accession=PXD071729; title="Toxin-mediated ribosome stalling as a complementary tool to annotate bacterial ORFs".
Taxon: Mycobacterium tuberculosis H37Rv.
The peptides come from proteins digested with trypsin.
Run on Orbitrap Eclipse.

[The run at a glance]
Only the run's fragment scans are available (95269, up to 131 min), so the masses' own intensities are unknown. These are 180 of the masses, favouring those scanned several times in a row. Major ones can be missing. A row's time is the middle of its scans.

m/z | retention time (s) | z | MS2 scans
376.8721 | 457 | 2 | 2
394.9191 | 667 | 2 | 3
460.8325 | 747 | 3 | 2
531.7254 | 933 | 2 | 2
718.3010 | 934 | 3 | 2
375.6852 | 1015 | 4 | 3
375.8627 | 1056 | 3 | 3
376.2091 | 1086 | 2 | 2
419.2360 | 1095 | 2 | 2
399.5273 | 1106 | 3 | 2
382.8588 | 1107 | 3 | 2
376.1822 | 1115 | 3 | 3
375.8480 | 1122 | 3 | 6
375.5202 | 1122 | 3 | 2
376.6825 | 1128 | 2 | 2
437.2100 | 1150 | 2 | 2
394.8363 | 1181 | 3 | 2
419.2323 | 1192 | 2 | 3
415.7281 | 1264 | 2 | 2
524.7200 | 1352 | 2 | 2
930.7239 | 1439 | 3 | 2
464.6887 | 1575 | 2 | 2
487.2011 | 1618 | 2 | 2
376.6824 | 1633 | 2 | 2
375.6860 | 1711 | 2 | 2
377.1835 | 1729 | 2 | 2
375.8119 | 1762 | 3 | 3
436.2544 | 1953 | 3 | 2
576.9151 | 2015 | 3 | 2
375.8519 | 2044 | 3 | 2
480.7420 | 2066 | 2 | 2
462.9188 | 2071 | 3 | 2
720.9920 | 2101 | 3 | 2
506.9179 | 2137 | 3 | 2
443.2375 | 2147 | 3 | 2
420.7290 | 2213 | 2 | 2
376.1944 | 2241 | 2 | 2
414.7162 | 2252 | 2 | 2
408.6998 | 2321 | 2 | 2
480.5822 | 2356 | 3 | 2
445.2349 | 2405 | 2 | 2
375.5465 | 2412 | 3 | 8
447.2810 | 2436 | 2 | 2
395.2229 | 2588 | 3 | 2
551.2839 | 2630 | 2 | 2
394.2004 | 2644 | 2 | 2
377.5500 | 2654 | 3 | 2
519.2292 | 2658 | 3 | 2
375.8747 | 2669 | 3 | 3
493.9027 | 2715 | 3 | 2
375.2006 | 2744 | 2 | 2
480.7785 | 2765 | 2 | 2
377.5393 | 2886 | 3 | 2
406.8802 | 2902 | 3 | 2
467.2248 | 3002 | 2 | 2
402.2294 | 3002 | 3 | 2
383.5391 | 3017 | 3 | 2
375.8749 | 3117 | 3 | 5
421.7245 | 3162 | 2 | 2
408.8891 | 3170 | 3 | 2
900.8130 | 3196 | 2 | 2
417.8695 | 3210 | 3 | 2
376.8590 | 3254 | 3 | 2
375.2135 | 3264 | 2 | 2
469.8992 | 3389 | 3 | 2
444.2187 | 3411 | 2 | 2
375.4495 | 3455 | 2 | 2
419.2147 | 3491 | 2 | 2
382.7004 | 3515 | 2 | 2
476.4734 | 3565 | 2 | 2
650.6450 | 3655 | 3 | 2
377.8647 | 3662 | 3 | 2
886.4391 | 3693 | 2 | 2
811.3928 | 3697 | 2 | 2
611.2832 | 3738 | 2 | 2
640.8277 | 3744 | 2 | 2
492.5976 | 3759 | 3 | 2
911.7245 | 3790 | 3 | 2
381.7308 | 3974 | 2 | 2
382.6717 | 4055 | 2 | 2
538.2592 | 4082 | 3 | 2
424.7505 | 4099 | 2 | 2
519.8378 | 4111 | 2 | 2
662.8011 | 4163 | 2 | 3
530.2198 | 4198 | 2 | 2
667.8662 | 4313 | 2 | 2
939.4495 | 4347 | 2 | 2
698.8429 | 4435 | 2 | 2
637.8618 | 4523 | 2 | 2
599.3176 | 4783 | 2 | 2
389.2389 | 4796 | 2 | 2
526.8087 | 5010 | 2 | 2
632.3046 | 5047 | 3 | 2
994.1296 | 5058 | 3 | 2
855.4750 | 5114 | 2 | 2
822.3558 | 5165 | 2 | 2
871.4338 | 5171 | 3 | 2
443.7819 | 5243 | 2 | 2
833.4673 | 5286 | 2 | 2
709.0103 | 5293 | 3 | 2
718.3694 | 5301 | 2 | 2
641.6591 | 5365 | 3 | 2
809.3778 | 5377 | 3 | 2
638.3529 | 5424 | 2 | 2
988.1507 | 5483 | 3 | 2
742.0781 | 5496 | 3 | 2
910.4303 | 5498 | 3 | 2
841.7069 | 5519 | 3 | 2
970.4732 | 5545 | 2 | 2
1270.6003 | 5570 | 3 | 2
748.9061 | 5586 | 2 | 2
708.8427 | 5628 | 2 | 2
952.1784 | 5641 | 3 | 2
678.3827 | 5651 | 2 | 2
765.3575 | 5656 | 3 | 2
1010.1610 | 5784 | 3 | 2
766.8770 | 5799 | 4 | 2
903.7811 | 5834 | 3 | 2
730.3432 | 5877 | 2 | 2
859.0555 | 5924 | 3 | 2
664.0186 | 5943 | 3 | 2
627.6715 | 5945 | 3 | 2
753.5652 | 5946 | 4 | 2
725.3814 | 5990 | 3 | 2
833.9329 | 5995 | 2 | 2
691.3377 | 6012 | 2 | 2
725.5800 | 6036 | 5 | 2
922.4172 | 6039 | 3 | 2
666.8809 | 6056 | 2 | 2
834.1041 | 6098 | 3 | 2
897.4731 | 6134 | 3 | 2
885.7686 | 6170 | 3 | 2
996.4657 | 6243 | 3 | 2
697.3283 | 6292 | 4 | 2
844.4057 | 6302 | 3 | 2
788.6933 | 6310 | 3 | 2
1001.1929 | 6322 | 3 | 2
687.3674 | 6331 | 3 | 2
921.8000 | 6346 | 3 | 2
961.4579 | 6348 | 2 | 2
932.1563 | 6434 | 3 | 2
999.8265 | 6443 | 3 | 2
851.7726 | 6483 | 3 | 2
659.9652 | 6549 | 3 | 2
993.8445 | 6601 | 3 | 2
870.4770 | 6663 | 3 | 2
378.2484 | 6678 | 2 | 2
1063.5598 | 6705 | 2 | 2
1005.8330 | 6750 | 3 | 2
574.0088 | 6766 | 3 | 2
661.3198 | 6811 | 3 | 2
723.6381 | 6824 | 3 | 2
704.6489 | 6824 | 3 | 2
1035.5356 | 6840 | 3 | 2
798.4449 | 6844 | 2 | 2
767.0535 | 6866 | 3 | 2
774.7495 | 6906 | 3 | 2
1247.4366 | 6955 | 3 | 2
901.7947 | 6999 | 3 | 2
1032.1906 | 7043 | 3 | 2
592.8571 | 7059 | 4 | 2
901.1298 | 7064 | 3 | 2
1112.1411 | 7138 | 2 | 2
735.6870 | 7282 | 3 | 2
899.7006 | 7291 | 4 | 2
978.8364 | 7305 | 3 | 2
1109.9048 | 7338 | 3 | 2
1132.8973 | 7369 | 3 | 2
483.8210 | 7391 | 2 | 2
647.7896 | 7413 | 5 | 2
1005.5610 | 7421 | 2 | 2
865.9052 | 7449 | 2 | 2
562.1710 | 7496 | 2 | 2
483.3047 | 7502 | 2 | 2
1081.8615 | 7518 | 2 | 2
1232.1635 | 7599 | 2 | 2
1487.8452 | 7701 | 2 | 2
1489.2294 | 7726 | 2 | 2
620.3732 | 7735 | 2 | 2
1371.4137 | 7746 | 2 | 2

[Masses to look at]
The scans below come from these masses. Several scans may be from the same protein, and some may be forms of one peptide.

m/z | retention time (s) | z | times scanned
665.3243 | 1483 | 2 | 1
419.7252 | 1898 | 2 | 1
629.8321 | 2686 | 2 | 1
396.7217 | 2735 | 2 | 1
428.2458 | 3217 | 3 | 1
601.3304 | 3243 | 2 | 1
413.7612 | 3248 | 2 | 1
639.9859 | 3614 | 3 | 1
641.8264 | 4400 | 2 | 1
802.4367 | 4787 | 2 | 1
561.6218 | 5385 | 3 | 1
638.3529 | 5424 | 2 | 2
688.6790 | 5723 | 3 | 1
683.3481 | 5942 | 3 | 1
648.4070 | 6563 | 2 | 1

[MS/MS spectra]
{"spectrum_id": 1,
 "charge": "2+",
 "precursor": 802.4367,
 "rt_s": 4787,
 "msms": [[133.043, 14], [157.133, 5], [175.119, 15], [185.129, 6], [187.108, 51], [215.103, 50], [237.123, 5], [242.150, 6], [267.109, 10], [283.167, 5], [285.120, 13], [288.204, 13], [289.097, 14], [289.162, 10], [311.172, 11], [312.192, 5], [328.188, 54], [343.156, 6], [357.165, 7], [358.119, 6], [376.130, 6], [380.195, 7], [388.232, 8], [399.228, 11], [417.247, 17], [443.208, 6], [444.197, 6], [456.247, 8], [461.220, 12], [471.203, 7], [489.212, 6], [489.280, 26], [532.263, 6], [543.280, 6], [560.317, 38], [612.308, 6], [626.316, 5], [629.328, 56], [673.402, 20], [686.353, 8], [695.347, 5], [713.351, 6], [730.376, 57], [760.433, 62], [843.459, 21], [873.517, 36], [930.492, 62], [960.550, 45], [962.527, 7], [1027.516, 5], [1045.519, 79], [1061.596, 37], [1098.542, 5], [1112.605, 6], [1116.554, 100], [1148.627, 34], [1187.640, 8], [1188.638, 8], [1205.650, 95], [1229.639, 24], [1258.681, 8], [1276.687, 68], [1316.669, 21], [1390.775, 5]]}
Ions assigned: 175.119 y1 +R | 289.162 y2 +N | 388.232 y3 +V | 489.280 y4 +T | 560.317 y5 +A | 673.402 y6 +I | 760.433 y7 +S | 873.517 y8 +L | 960.550 y9 +S | 1061.596 y10 +T | 1148.627 y11 +S | 1205.650 y12 +G | 1276.687 y13 +A | 215.103 b2 +DV | 328.188 b3 +I | 399.228 b4 +A | 456.247 b5 +G | 543.280 b6 +S | 1187.640 y12-H2O | 1258.681 y13-H2O | 626.316 b7-H2O | 713.351 b8-H2O | 187.108 a2 | 157.133 internal IA-CO | 185.129 internal IA | 242.150 internal IAG | 1188.638 y12-H2O M+1
Candidate peptides: {"DVIAGSTSLSIATVNR": 0.99}
Probably co-isolated: AGC[Carbamidomethyl]SLADSITPDELR [z=2] - 288.204 y2 | 289.097 b3 | 376.130 b4 | 417.247 y3 | 489.212 b5 | 629.328 y5 | 730.376 y6 | 843.459 y7 | 930.492 y8 | 1045.519 y9 | 1116.554 y10 | 1229.639 y11 | 1316.669 y12

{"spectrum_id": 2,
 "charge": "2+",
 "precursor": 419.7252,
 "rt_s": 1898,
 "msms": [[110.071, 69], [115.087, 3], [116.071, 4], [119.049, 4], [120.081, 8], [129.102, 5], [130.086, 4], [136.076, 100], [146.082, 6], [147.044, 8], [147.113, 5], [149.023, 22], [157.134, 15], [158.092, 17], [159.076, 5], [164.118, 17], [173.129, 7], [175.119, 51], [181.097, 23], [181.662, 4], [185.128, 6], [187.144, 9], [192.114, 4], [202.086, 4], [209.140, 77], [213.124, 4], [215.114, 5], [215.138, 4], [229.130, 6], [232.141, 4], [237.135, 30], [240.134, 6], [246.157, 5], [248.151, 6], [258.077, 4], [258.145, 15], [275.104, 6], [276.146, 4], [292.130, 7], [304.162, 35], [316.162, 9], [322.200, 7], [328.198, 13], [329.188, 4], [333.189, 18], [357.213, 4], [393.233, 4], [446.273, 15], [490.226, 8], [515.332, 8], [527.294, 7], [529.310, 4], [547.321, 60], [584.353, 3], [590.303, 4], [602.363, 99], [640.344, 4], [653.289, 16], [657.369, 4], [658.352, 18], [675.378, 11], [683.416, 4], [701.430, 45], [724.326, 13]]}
Ions assigned: 175.119 y1 +R | 246.157 y2 +A | 333.189 y3 +S | 446.273 y4 +L | 547.321 y5 +T | 675.378 y6 +Q | 292.130 b2 +YQ | 158.092 y1-NH3 | 229.130 y2-NH3 | 316.162 y3-NH3 | 529.310 y5-H2O | 657.369 y6-H2O | 658.352 y6-NH3 | 329.188 y6-H2O++ | 275.104 b2-NH3 | 136.076 imm Y
Candidate peptides: {"YQTLSAR": 0.99}

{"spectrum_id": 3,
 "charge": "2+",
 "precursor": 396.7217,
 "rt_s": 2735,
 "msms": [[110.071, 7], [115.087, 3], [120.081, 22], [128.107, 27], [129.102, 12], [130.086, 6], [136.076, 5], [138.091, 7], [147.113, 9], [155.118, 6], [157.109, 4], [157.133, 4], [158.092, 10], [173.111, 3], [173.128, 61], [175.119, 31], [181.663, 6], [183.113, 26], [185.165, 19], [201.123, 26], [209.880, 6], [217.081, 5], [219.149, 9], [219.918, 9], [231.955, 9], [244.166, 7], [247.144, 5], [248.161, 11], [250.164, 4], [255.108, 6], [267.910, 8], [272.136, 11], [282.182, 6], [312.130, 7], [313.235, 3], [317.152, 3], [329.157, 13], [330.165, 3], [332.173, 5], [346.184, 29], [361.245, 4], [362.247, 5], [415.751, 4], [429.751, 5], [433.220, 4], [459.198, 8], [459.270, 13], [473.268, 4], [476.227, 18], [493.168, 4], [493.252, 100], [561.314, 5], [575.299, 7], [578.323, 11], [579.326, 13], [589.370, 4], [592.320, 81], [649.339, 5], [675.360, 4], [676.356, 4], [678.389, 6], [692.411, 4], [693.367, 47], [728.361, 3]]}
Ions assigned: 175.119 y1 +R | 346.184 y3 +GN | 493.252 y4 +F | 592.320 y5 +V | 693.367 y6 +T | 201.123 b2 +VT | 157.109 y1-H2O | 158.092 y1-NH3 | 272.136 y2-NH3 | 329.157 y3-NH3 | 476.227 y4-NH3 | 575.299 y5-NH3 | 675.360 y6-H2O | 183.113 b2-H2O | 282.182 b3-H2O | 173.128 a2 | 219.149 internal VF-CO | 247.144 internal VF | 120.081 imm F
Candidate peptides: {"VTVFGNR": 0.99}

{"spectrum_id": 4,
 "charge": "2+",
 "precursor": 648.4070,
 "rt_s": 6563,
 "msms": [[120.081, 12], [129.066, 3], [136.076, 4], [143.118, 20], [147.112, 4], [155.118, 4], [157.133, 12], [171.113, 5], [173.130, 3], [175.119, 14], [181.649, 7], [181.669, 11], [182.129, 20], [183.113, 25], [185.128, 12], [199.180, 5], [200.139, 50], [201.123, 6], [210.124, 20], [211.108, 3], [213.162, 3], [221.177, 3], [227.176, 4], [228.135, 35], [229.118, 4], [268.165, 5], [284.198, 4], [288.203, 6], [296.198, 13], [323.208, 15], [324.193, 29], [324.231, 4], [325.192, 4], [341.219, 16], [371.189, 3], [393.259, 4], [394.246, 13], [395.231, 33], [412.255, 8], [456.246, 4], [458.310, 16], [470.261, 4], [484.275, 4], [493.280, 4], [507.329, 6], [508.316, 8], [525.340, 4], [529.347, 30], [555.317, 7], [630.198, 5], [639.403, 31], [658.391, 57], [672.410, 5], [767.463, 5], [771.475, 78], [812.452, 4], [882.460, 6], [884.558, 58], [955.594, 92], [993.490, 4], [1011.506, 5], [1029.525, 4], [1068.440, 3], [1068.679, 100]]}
Ions assigned: 175.119 y1 +R | 288.203 y2 +L | 458.310 y4 +GL | 529.347 y5 +A | 658.391 y6 +E | 771.475 y7 +L | 884.558 y8 +L | 955.594 y9 +A | 1068.679 y10 +I | 228.135 b2 +QV | 341.219 b3 +I | 412.255 b4 +A | 525.340 b5 +L | 767.463 b7 +LE | 210.124 b2-H2O | 211.108 b2-NH3 | 323.208 b3-H2O | 324.193 b3-NH3 | 394.246 b4-H2O | 395.231 b4-NH3 | 507.329 b5-H2O | 508.316 b5-NH3 | 200.139 a2 | 639.403 p-H2O++ | 129.066 internal AG | 143.118 internal GL-CO | 157.133 internal IA-CO | 171.113 internal GL | 185.128 internal IA | 199.180 internal LL-CO | 213.162 internal VI | 227.176 internal LL | 284.198 internal VIA
Candidate peptides: {"QVIALLEAGLLR": 0.99}

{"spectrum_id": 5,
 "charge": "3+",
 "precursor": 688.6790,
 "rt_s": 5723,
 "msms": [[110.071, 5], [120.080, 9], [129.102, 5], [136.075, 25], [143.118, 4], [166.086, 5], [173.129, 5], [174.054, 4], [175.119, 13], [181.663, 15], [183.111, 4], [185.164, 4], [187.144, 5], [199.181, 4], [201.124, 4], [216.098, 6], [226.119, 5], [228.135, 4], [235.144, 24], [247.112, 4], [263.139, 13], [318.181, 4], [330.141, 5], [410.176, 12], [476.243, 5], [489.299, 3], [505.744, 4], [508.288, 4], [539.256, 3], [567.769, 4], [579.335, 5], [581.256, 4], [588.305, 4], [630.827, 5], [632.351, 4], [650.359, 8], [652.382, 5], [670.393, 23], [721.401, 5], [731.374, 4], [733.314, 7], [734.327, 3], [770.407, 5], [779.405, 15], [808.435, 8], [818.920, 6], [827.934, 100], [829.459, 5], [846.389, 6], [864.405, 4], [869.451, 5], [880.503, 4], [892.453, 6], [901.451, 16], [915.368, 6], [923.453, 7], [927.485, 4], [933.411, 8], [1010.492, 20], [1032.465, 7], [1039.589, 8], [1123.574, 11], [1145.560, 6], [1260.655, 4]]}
Ions assigned: 175.119 y1 +R | 508.288 y4 +SVF | 650.359 y6 +AA | 721.401 y7 +A | 808.435 y8 +S | 923.453 y9 +D | 1010.492 y10 +S | 505.744 y10++ | 1123.574 y11 +L | 630.827 y12++ +H | 779.405 y15++ +PSL | 827.934 y16++ +P | 901.451 y17++ +M[Oxidation] | 263.139 b2 +YV | 410.176 b3 +M[Oxidation] | 632.351 y6-H2O | 770.407 y15-H2O++ | 818.920 y16-H2O++ | 869.451 y17-CH4SO++ | 892.453 y17-H2O++ | 235.144 a2 | 173.129 internal SL-CO | 183.111 internal SL-H2O | 201.124 internal SL | 247.112 internal VM[Oxidation] | 110.071 imm H | 120.080 imm F | 136.075 imm Y
Candidate peptides: {"YVM[Oxidation]PPSLHLSDSAAASVFR": 0.99}

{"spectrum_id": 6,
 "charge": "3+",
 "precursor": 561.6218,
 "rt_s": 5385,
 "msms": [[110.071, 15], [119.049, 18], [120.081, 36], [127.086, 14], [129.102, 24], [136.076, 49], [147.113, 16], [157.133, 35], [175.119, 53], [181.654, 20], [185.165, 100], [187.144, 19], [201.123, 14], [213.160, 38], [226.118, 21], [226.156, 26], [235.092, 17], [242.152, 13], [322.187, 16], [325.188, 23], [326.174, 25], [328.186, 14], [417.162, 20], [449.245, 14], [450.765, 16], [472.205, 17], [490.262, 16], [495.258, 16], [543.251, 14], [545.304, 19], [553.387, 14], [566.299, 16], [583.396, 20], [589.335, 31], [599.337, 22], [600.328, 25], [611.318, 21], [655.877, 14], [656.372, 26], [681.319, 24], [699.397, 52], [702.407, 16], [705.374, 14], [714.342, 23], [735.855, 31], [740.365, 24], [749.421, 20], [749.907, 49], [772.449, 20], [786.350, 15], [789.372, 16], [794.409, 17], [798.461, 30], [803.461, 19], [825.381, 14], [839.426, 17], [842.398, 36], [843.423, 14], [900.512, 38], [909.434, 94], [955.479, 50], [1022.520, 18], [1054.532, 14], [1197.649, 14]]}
Ions assigned: 175.119 y1 +R | 472.205 y3 +C[Carbamidomethyl]H | 714.342 y5 +EI | 842.398 y6 +Q | 955.479 y7 +L | 1054.532 y8 +V | 735.855 y12++ | 213.160 b2 +LV | 185.165 a2 | 417.162 internal TDAE | 110.071 imm H
Candidate peptides: {"LVTDAEVLQEIC[Carbamidomethyl]HR": 0.99}
Probably co-isolated: DPLVVAWPAR [z=2] - 326.174 b3 | 600.328 y5 | 699.397 y6 | 798.461 y7

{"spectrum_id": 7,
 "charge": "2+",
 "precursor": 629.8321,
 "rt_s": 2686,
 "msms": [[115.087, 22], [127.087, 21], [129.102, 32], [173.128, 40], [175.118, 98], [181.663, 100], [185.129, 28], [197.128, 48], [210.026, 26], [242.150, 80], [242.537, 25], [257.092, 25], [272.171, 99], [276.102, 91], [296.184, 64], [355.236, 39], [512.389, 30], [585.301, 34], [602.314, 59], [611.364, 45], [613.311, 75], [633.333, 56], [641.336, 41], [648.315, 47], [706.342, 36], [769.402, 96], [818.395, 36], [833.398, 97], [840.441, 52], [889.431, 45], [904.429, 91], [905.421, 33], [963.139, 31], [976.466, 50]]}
Ions assigned: 175.118 y1 +R | 648.315 y6 | 833.398 y9 +GAG | 904.429 y10 +A | 242.150 b3 +AAV | 355.236 b4 +L | 641.336 y7-CH4SO | 769.402 y9-CH4SO | 585.301 y13-H2O++ | 115.087 a2
Candidate peptides: {"AAVLAGAGPAAM[Oxidation]SR": 0.90}

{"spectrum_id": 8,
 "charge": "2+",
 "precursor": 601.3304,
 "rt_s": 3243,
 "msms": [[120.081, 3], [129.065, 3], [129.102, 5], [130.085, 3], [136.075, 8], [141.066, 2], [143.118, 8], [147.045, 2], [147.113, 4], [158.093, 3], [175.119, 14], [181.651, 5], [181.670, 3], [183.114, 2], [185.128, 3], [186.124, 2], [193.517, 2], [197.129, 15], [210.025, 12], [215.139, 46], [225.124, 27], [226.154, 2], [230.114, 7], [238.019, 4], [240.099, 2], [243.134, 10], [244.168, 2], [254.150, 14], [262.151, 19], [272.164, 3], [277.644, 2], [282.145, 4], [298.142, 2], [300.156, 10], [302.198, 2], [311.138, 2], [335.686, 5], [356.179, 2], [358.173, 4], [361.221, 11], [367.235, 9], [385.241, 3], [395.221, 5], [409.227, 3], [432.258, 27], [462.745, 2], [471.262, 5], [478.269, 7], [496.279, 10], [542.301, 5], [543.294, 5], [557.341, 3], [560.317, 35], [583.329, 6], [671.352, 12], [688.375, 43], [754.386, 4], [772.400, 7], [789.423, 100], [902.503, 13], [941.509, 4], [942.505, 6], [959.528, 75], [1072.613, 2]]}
Ions assigned: 175.119 y1 +R | 262.151 y2 +S | 361.221 y3 +V | 432.258 y4 +A | 560.317 y5 +Q | 688.375 y6 +Q | 789.423 y7 +T | 902.503 y8 +L | 959.528 y9 +G | 1072.613 y10 +L | 243.134 b2 +EL | 300.156 b3 +G | 158.093 y1-NH3 | 542.301 y5-H2O | 543.294 y5-NH3 | 671.352 y6-NH3 | 335.686 y6-H2O++ | 772.400 y7-NH3 | 942.505 y9-NH3 | 471.262 y9-H2O++ | 225.124 b2-H2O | 282.145 b3-H2O | 496.279 b5-H2O | 215.139 a2 | 272.164 a3 | 230.114 internal TQ | 358.173 internal TQQ
Candidate peptides: {"ELGLTQQAVSR": 0.99}

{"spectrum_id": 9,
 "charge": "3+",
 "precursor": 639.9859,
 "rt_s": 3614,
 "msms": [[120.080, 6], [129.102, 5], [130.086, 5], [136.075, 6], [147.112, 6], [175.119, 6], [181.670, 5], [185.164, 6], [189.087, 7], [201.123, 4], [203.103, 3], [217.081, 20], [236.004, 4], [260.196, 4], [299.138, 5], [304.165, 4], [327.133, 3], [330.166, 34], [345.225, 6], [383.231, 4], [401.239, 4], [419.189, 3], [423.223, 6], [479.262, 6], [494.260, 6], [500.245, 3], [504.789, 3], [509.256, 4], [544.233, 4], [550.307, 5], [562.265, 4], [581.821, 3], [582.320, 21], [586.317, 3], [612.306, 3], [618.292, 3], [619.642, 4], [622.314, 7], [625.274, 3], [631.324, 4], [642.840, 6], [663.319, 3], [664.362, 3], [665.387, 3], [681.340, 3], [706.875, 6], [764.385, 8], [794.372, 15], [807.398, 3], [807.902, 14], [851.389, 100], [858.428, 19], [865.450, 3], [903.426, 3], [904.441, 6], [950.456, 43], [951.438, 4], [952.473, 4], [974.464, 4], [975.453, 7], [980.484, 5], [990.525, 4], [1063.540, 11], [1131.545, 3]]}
Ions assigned: 175.119 y1 +R | 345.225 y3 +GL | 304.165 y5++ +FD | 479.262 y8++ +PPR | 550.307 y10++ +AA | 642.840 y12++ +NA | 706.875 y13++ +Q | 764.385 y14++ +D | 807.902 y15++ +S | 858.428 y16++ +T | 203.103 b2 +TT | 120.080 imm F
Candidate peptides: {"TTTSDQNAAAPPRFDGLR": 0.99}

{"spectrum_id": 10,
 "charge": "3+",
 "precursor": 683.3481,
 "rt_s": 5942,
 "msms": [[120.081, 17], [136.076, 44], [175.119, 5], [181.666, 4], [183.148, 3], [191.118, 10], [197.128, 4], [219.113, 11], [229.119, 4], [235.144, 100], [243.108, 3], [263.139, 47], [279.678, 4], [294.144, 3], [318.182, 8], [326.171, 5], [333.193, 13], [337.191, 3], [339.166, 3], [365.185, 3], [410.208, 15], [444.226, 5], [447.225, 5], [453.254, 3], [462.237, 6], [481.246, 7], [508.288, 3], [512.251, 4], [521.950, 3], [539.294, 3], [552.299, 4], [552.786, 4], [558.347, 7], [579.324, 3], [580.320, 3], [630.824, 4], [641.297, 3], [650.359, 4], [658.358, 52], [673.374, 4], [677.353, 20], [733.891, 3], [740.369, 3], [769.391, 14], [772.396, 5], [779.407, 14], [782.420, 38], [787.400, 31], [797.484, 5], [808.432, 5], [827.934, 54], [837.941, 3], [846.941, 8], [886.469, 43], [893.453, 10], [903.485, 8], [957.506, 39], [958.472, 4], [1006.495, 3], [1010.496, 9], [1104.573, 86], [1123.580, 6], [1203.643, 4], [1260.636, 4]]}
Relative to scan 5, the neutral mass is about 15.99 Da lighter. Recurring here: that scan's y4, y6, y8, y10, y11, y12++, y15++ and y16++. Shifted by that mass, divided by the ion's charge: scan 5's y17++ to 893.453.
Ions assigned: 175.119 y1 +R | 508.288 y4 +SVF | 579.324 y5 +A | 650.359 y6 +A | 808.432 y8 +SA | 462.237 y9++ +D | 1010.496 y10 +S | 1123.580 y11 +L | 1260.636 y12 +H | 630.824 y12++ | 779.407 y15++ +PSL | 827.934 y16++ +P | 893.453 y17++ +M | 263.139 b2 +YV | 235.144 a2 | 677.353 p-H2O+++ | 120.081 imm F | 136.076 imm Y
Candidate peptides: {"YVMPPSLHLSDSAAASVFR": 0.99}

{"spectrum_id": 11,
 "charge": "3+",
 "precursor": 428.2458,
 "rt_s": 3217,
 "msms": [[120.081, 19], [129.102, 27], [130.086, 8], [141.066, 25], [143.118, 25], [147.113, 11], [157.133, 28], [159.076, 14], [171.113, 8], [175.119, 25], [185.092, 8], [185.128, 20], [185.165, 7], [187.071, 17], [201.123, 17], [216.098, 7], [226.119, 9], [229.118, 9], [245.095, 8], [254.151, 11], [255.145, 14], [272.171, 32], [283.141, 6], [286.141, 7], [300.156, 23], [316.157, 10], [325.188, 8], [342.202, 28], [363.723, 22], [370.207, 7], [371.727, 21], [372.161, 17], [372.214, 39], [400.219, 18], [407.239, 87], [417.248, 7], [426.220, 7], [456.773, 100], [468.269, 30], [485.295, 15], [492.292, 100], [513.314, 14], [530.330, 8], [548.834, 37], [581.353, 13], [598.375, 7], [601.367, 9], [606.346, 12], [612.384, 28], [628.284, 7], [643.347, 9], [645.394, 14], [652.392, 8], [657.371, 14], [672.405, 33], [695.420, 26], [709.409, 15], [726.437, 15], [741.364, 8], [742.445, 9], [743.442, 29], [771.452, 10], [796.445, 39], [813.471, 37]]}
Ions assigned: 175.119 y1 +R | 272.171 y2 +P | 485.295 y4 +GR | 598.375 y5 +I | 726.437 y7 +GA | 363.723 y7++ | 813.471 y8 +S | 407.239 y8++ | 456.773 y9++ +V | 492.292 y10++ +A | 548.834 y11++ +L | 606.346 y12++ +D | 187.071 b2 +AD | 300.156 b3 +L | 255.145 y2-NH3 | 468.269 y4-NH3 | 581.353 y5-NH3 | 652.392 y6-NH3 | 709.409 y7-NH3 | 796.445 y8-NH3 | 159.076 a2 | 143.118 internal AV-CO | 171.113 internal AV | 201.123 internal DL-CO | 216.098 internal SGA | 229.118 internal DL
Candidate peptides: {"ADLAVSGAIGRPR": 0.99}
Probably co-isolated: IAAAIIER [z=2] - 185.128 b2 | 417.248 y3 | 530.330 y4 | 601.367 y5 | 672.405 y6 | 743.442 y7

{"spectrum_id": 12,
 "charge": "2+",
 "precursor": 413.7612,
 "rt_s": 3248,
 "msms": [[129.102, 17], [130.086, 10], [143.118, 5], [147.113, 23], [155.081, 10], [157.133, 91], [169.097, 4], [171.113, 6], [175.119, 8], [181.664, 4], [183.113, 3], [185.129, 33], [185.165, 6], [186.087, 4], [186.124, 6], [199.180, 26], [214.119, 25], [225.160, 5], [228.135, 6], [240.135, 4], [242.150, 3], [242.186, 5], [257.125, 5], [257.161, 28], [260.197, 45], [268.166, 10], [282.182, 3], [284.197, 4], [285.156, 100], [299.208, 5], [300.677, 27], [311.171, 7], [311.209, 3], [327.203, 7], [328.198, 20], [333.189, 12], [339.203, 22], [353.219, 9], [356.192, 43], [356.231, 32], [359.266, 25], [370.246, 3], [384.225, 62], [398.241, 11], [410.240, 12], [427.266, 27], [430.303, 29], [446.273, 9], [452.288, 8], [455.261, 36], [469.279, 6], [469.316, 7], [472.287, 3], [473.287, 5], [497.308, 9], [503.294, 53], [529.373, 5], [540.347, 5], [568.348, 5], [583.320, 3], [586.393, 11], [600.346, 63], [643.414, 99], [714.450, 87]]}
Ions assigned: 175.119 y1 +R | 333.189 y3 +AS | 446.273 y4 +I | 503.294 y5 +G | 600.346 y6 +P | 300.677 y6++ | 583.320 y6-NH3 | 199.180 a2
Candidate peptides: {"IIPGIASR": 0.99}
Probably co-isolated: LAGGVAVIK [z=2] - 147.113 y1 | 185.129 b2 | 242.150 b3 | 260.197 y2 | 359.266 y3 | 398.241 b5 | 430.303 y4 | 469.279 b6 | 529.373 y5 | 568.348 b7 | 586.393 y6 | 643.414 y7 | 714.450 y8

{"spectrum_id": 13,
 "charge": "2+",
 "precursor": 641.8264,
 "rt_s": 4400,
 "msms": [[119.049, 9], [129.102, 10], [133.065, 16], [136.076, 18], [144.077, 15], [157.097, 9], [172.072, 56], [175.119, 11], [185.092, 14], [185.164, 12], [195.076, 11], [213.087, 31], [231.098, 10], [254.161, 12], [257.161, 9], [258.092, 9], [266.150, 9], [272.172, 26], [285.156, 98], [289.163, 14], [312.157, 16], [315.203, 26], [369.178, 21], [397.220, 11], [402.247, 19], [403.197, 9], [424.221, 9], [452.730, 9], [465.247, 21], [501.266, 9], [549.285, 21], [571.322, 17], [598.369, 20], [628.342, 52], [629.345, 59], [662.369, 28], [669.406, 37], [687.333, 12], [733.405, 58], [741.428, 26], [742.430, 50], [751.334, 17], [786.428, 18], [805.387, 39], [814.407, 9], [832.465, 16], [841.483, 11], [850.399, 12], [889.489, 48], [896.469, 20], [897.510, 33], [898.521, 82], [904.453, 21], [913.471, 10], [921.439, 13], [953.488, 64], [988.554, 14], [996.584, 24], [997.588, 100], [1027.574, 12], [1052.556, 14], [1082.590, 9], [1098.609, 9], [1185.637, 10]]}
Ions assigned: 175.119 y1 +R | 289.163 y3 +GG | 402.247 y4 +I | 549.285 y5 +M[Oxidation] | 662.369 y6 +L | 733.405 y7 +A | 896.469 y8 +Y | 953.488 y9 +G | 1052.556 y10 +V | 231.098 b2 +ET | 598.369 y6-CH4SO | 669.406 y7-CH4SO | 832.465 y8-CH4SO | 889.489 y9-CH4SO | 988.554 y10-CH4SO | 213.087 b2-H2O | 312.157 b3-H2O | 369.178 b4-H2O | 136.076 imm Y
Candidate peptides: {"ETVGYALM[Oxidation]IGGR": 0.99}
Probably co-isolated: NGIVGVIGPNGVGK [z=2] - 172.072 b2 | 285.156 b3 | 571.322 y6 | 628.342 y7 | 741.428 y8 | 996.584 y11

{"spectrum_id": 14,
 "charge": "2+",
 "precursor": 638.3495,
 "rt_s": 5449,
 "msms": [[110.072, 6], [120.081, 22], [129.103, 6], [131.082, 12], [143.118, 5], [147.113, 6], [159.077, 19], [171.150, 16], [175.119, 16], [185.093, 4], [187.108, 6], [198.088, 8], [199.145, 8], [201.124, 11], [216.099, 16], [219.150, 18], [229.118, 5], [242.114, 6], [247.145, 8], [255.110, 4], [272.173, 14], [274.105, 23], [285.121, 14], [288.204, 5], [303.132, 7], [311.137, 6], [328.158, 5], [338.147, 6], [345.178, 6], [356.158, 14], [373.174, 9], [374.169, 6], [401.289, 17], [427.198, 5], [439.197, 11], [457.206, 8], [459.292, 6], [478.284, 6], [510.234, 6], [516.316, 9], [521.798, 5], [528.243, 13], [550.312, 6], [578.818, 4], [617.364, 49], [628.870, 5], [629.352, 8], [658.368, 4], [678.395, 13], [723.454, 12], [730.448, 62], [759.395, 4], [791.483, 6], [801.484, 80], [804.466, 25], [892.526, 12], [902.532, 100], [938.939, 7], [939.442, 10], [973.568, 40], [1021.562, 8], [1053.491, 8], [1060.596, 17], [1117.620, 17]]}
Ions assigned: 175.119 y1 +R | 288.204 y2 +L | 401.289 y3 +L | 516.316 y4 +D | 617.364 y5 +T | 730.448 y6 +I | 801.484 y7 +A | 902.532 y8 +T | 973.568 y9 +A | 1060.596 y10 +S | 1117.620 y11 +G | 159.077 b2 +TG | 216.099 b3 +G | 303.132 b4 +S | 374.169 b5 +A | 478.284 y9-H2O++ | 521.798 y10-H2O++ | 550.312 y11-H2O++ | 578.818 y12-H2O++ | 198.088 b3-H2O | 285.121 b4-H2O | 356.158 b5-H2O | 457.206 b6-H2O | 528.243 b7-H2O | 131.082 a2 | 201.124 internal DL-CO | 229.118 internal DL
Candidate peptides: {"TGGSATAITDLLR": 0.99}

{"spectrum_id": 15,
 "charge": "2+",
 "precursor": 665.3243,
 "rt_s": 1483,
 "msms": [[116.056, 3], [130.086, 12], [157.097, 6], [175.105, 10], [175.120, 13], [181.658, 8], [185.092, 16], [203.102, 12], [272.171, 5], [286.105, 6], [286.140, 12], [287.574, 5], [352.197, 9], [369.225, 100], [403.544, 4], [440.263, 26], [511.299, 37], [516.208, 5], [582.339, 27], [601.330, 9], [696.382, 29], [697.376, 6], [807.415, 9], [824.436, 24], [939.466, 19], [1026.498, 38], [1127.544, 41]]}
Ions assigned: 175.120 y1 +R | 272.171 y2 +P | 369.225 y3 +P | 440.263 y4 +A | 511.299 y5 +A | 582.339 y6 +A | 696.382 y7 +N | 824.436 y8 +Q | 939.466 y9 +D | 1026.498 y10 +S | 1127.544 y11 +T | 203.102 b2 +TT | 352.197 y3-NH3 | 807.415 y8-NH3 | 185.092 b2-H2O | 286.140 b3-H2O | 175.105 a2
Candidate peptides: {"TTTSDQNAAAPPR": 0.99}

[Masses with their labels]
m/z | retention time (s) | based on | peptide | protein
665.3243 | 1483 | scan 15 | TTTSDQNAAAPPR | Conserved protein (I6Y946)
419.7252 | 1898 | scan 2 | YQTLSAR | vapC13
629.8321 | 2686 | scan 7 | AAVLAGAGPAAM[Oxidation]SR | Rv2282c
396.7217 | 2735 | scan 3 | VTVFGNR | Rv0485
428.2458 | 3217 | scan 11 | ADLAVSGAIGRPR | Rv0485
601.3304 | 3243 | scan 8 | ELGLTQQAVSR | Rv2282c
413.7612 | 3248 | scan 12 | IIPGIASR | Rv0485
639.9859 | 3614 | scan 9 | TTTSDQNAAAPPRFDGLR | Conserved protein (I6Y946)
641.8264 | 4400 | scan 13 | ETVGYALM[Oxidation]IGGR | Rv0485
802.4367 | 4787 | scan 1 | DVIAGSTSLSIATVNR | Rv0485
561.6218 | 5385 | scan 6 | LVTDAEVLQEIC[Carbamidomethyl]HR | vapC13
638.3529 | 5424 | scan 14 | TGGSATAITDLLR | Rv0485
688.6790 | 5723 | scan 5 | YVM[Oxidation]PPSLHLSDSAAASVFR | Rv0485
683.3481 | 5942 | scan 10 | YVMPPSLHLSDSAAASVFR | Rv0485
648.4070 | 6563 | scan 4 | QVIALLEAGLLR | Rv0485

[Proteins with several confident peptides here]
- Scans 1, 3, 4, 5, 10, 11, 12, 13 and 14: 8 peptides of Transcriptional regulator Rv0485 (Rv0485, P9WKV1). These scans cover residues 26-44, 55-82, 85-97, 243-254, 299-306, 309-321 and 391-397 of its 438 residues.
- Scans 2 and 6: 2 peptides of Ribonuclease VapC13 (vapC13, P9WFA1). These scans cover residues 37-50 and 92-98 of its 131 residues.
- Scans 7 and 8: 2 peptides of Uncharacterized HTH-type transcriptional regulator Rv2282c (Rv2282c, P9WMF3). These scans cover residues 31-41 and 246-259 of its 312 residues.
- Scans 9 and 15: 2 peptides of Conserved protein (Rv0925c, I6Y946). These scans cover residues 2-19 of its 245 residues.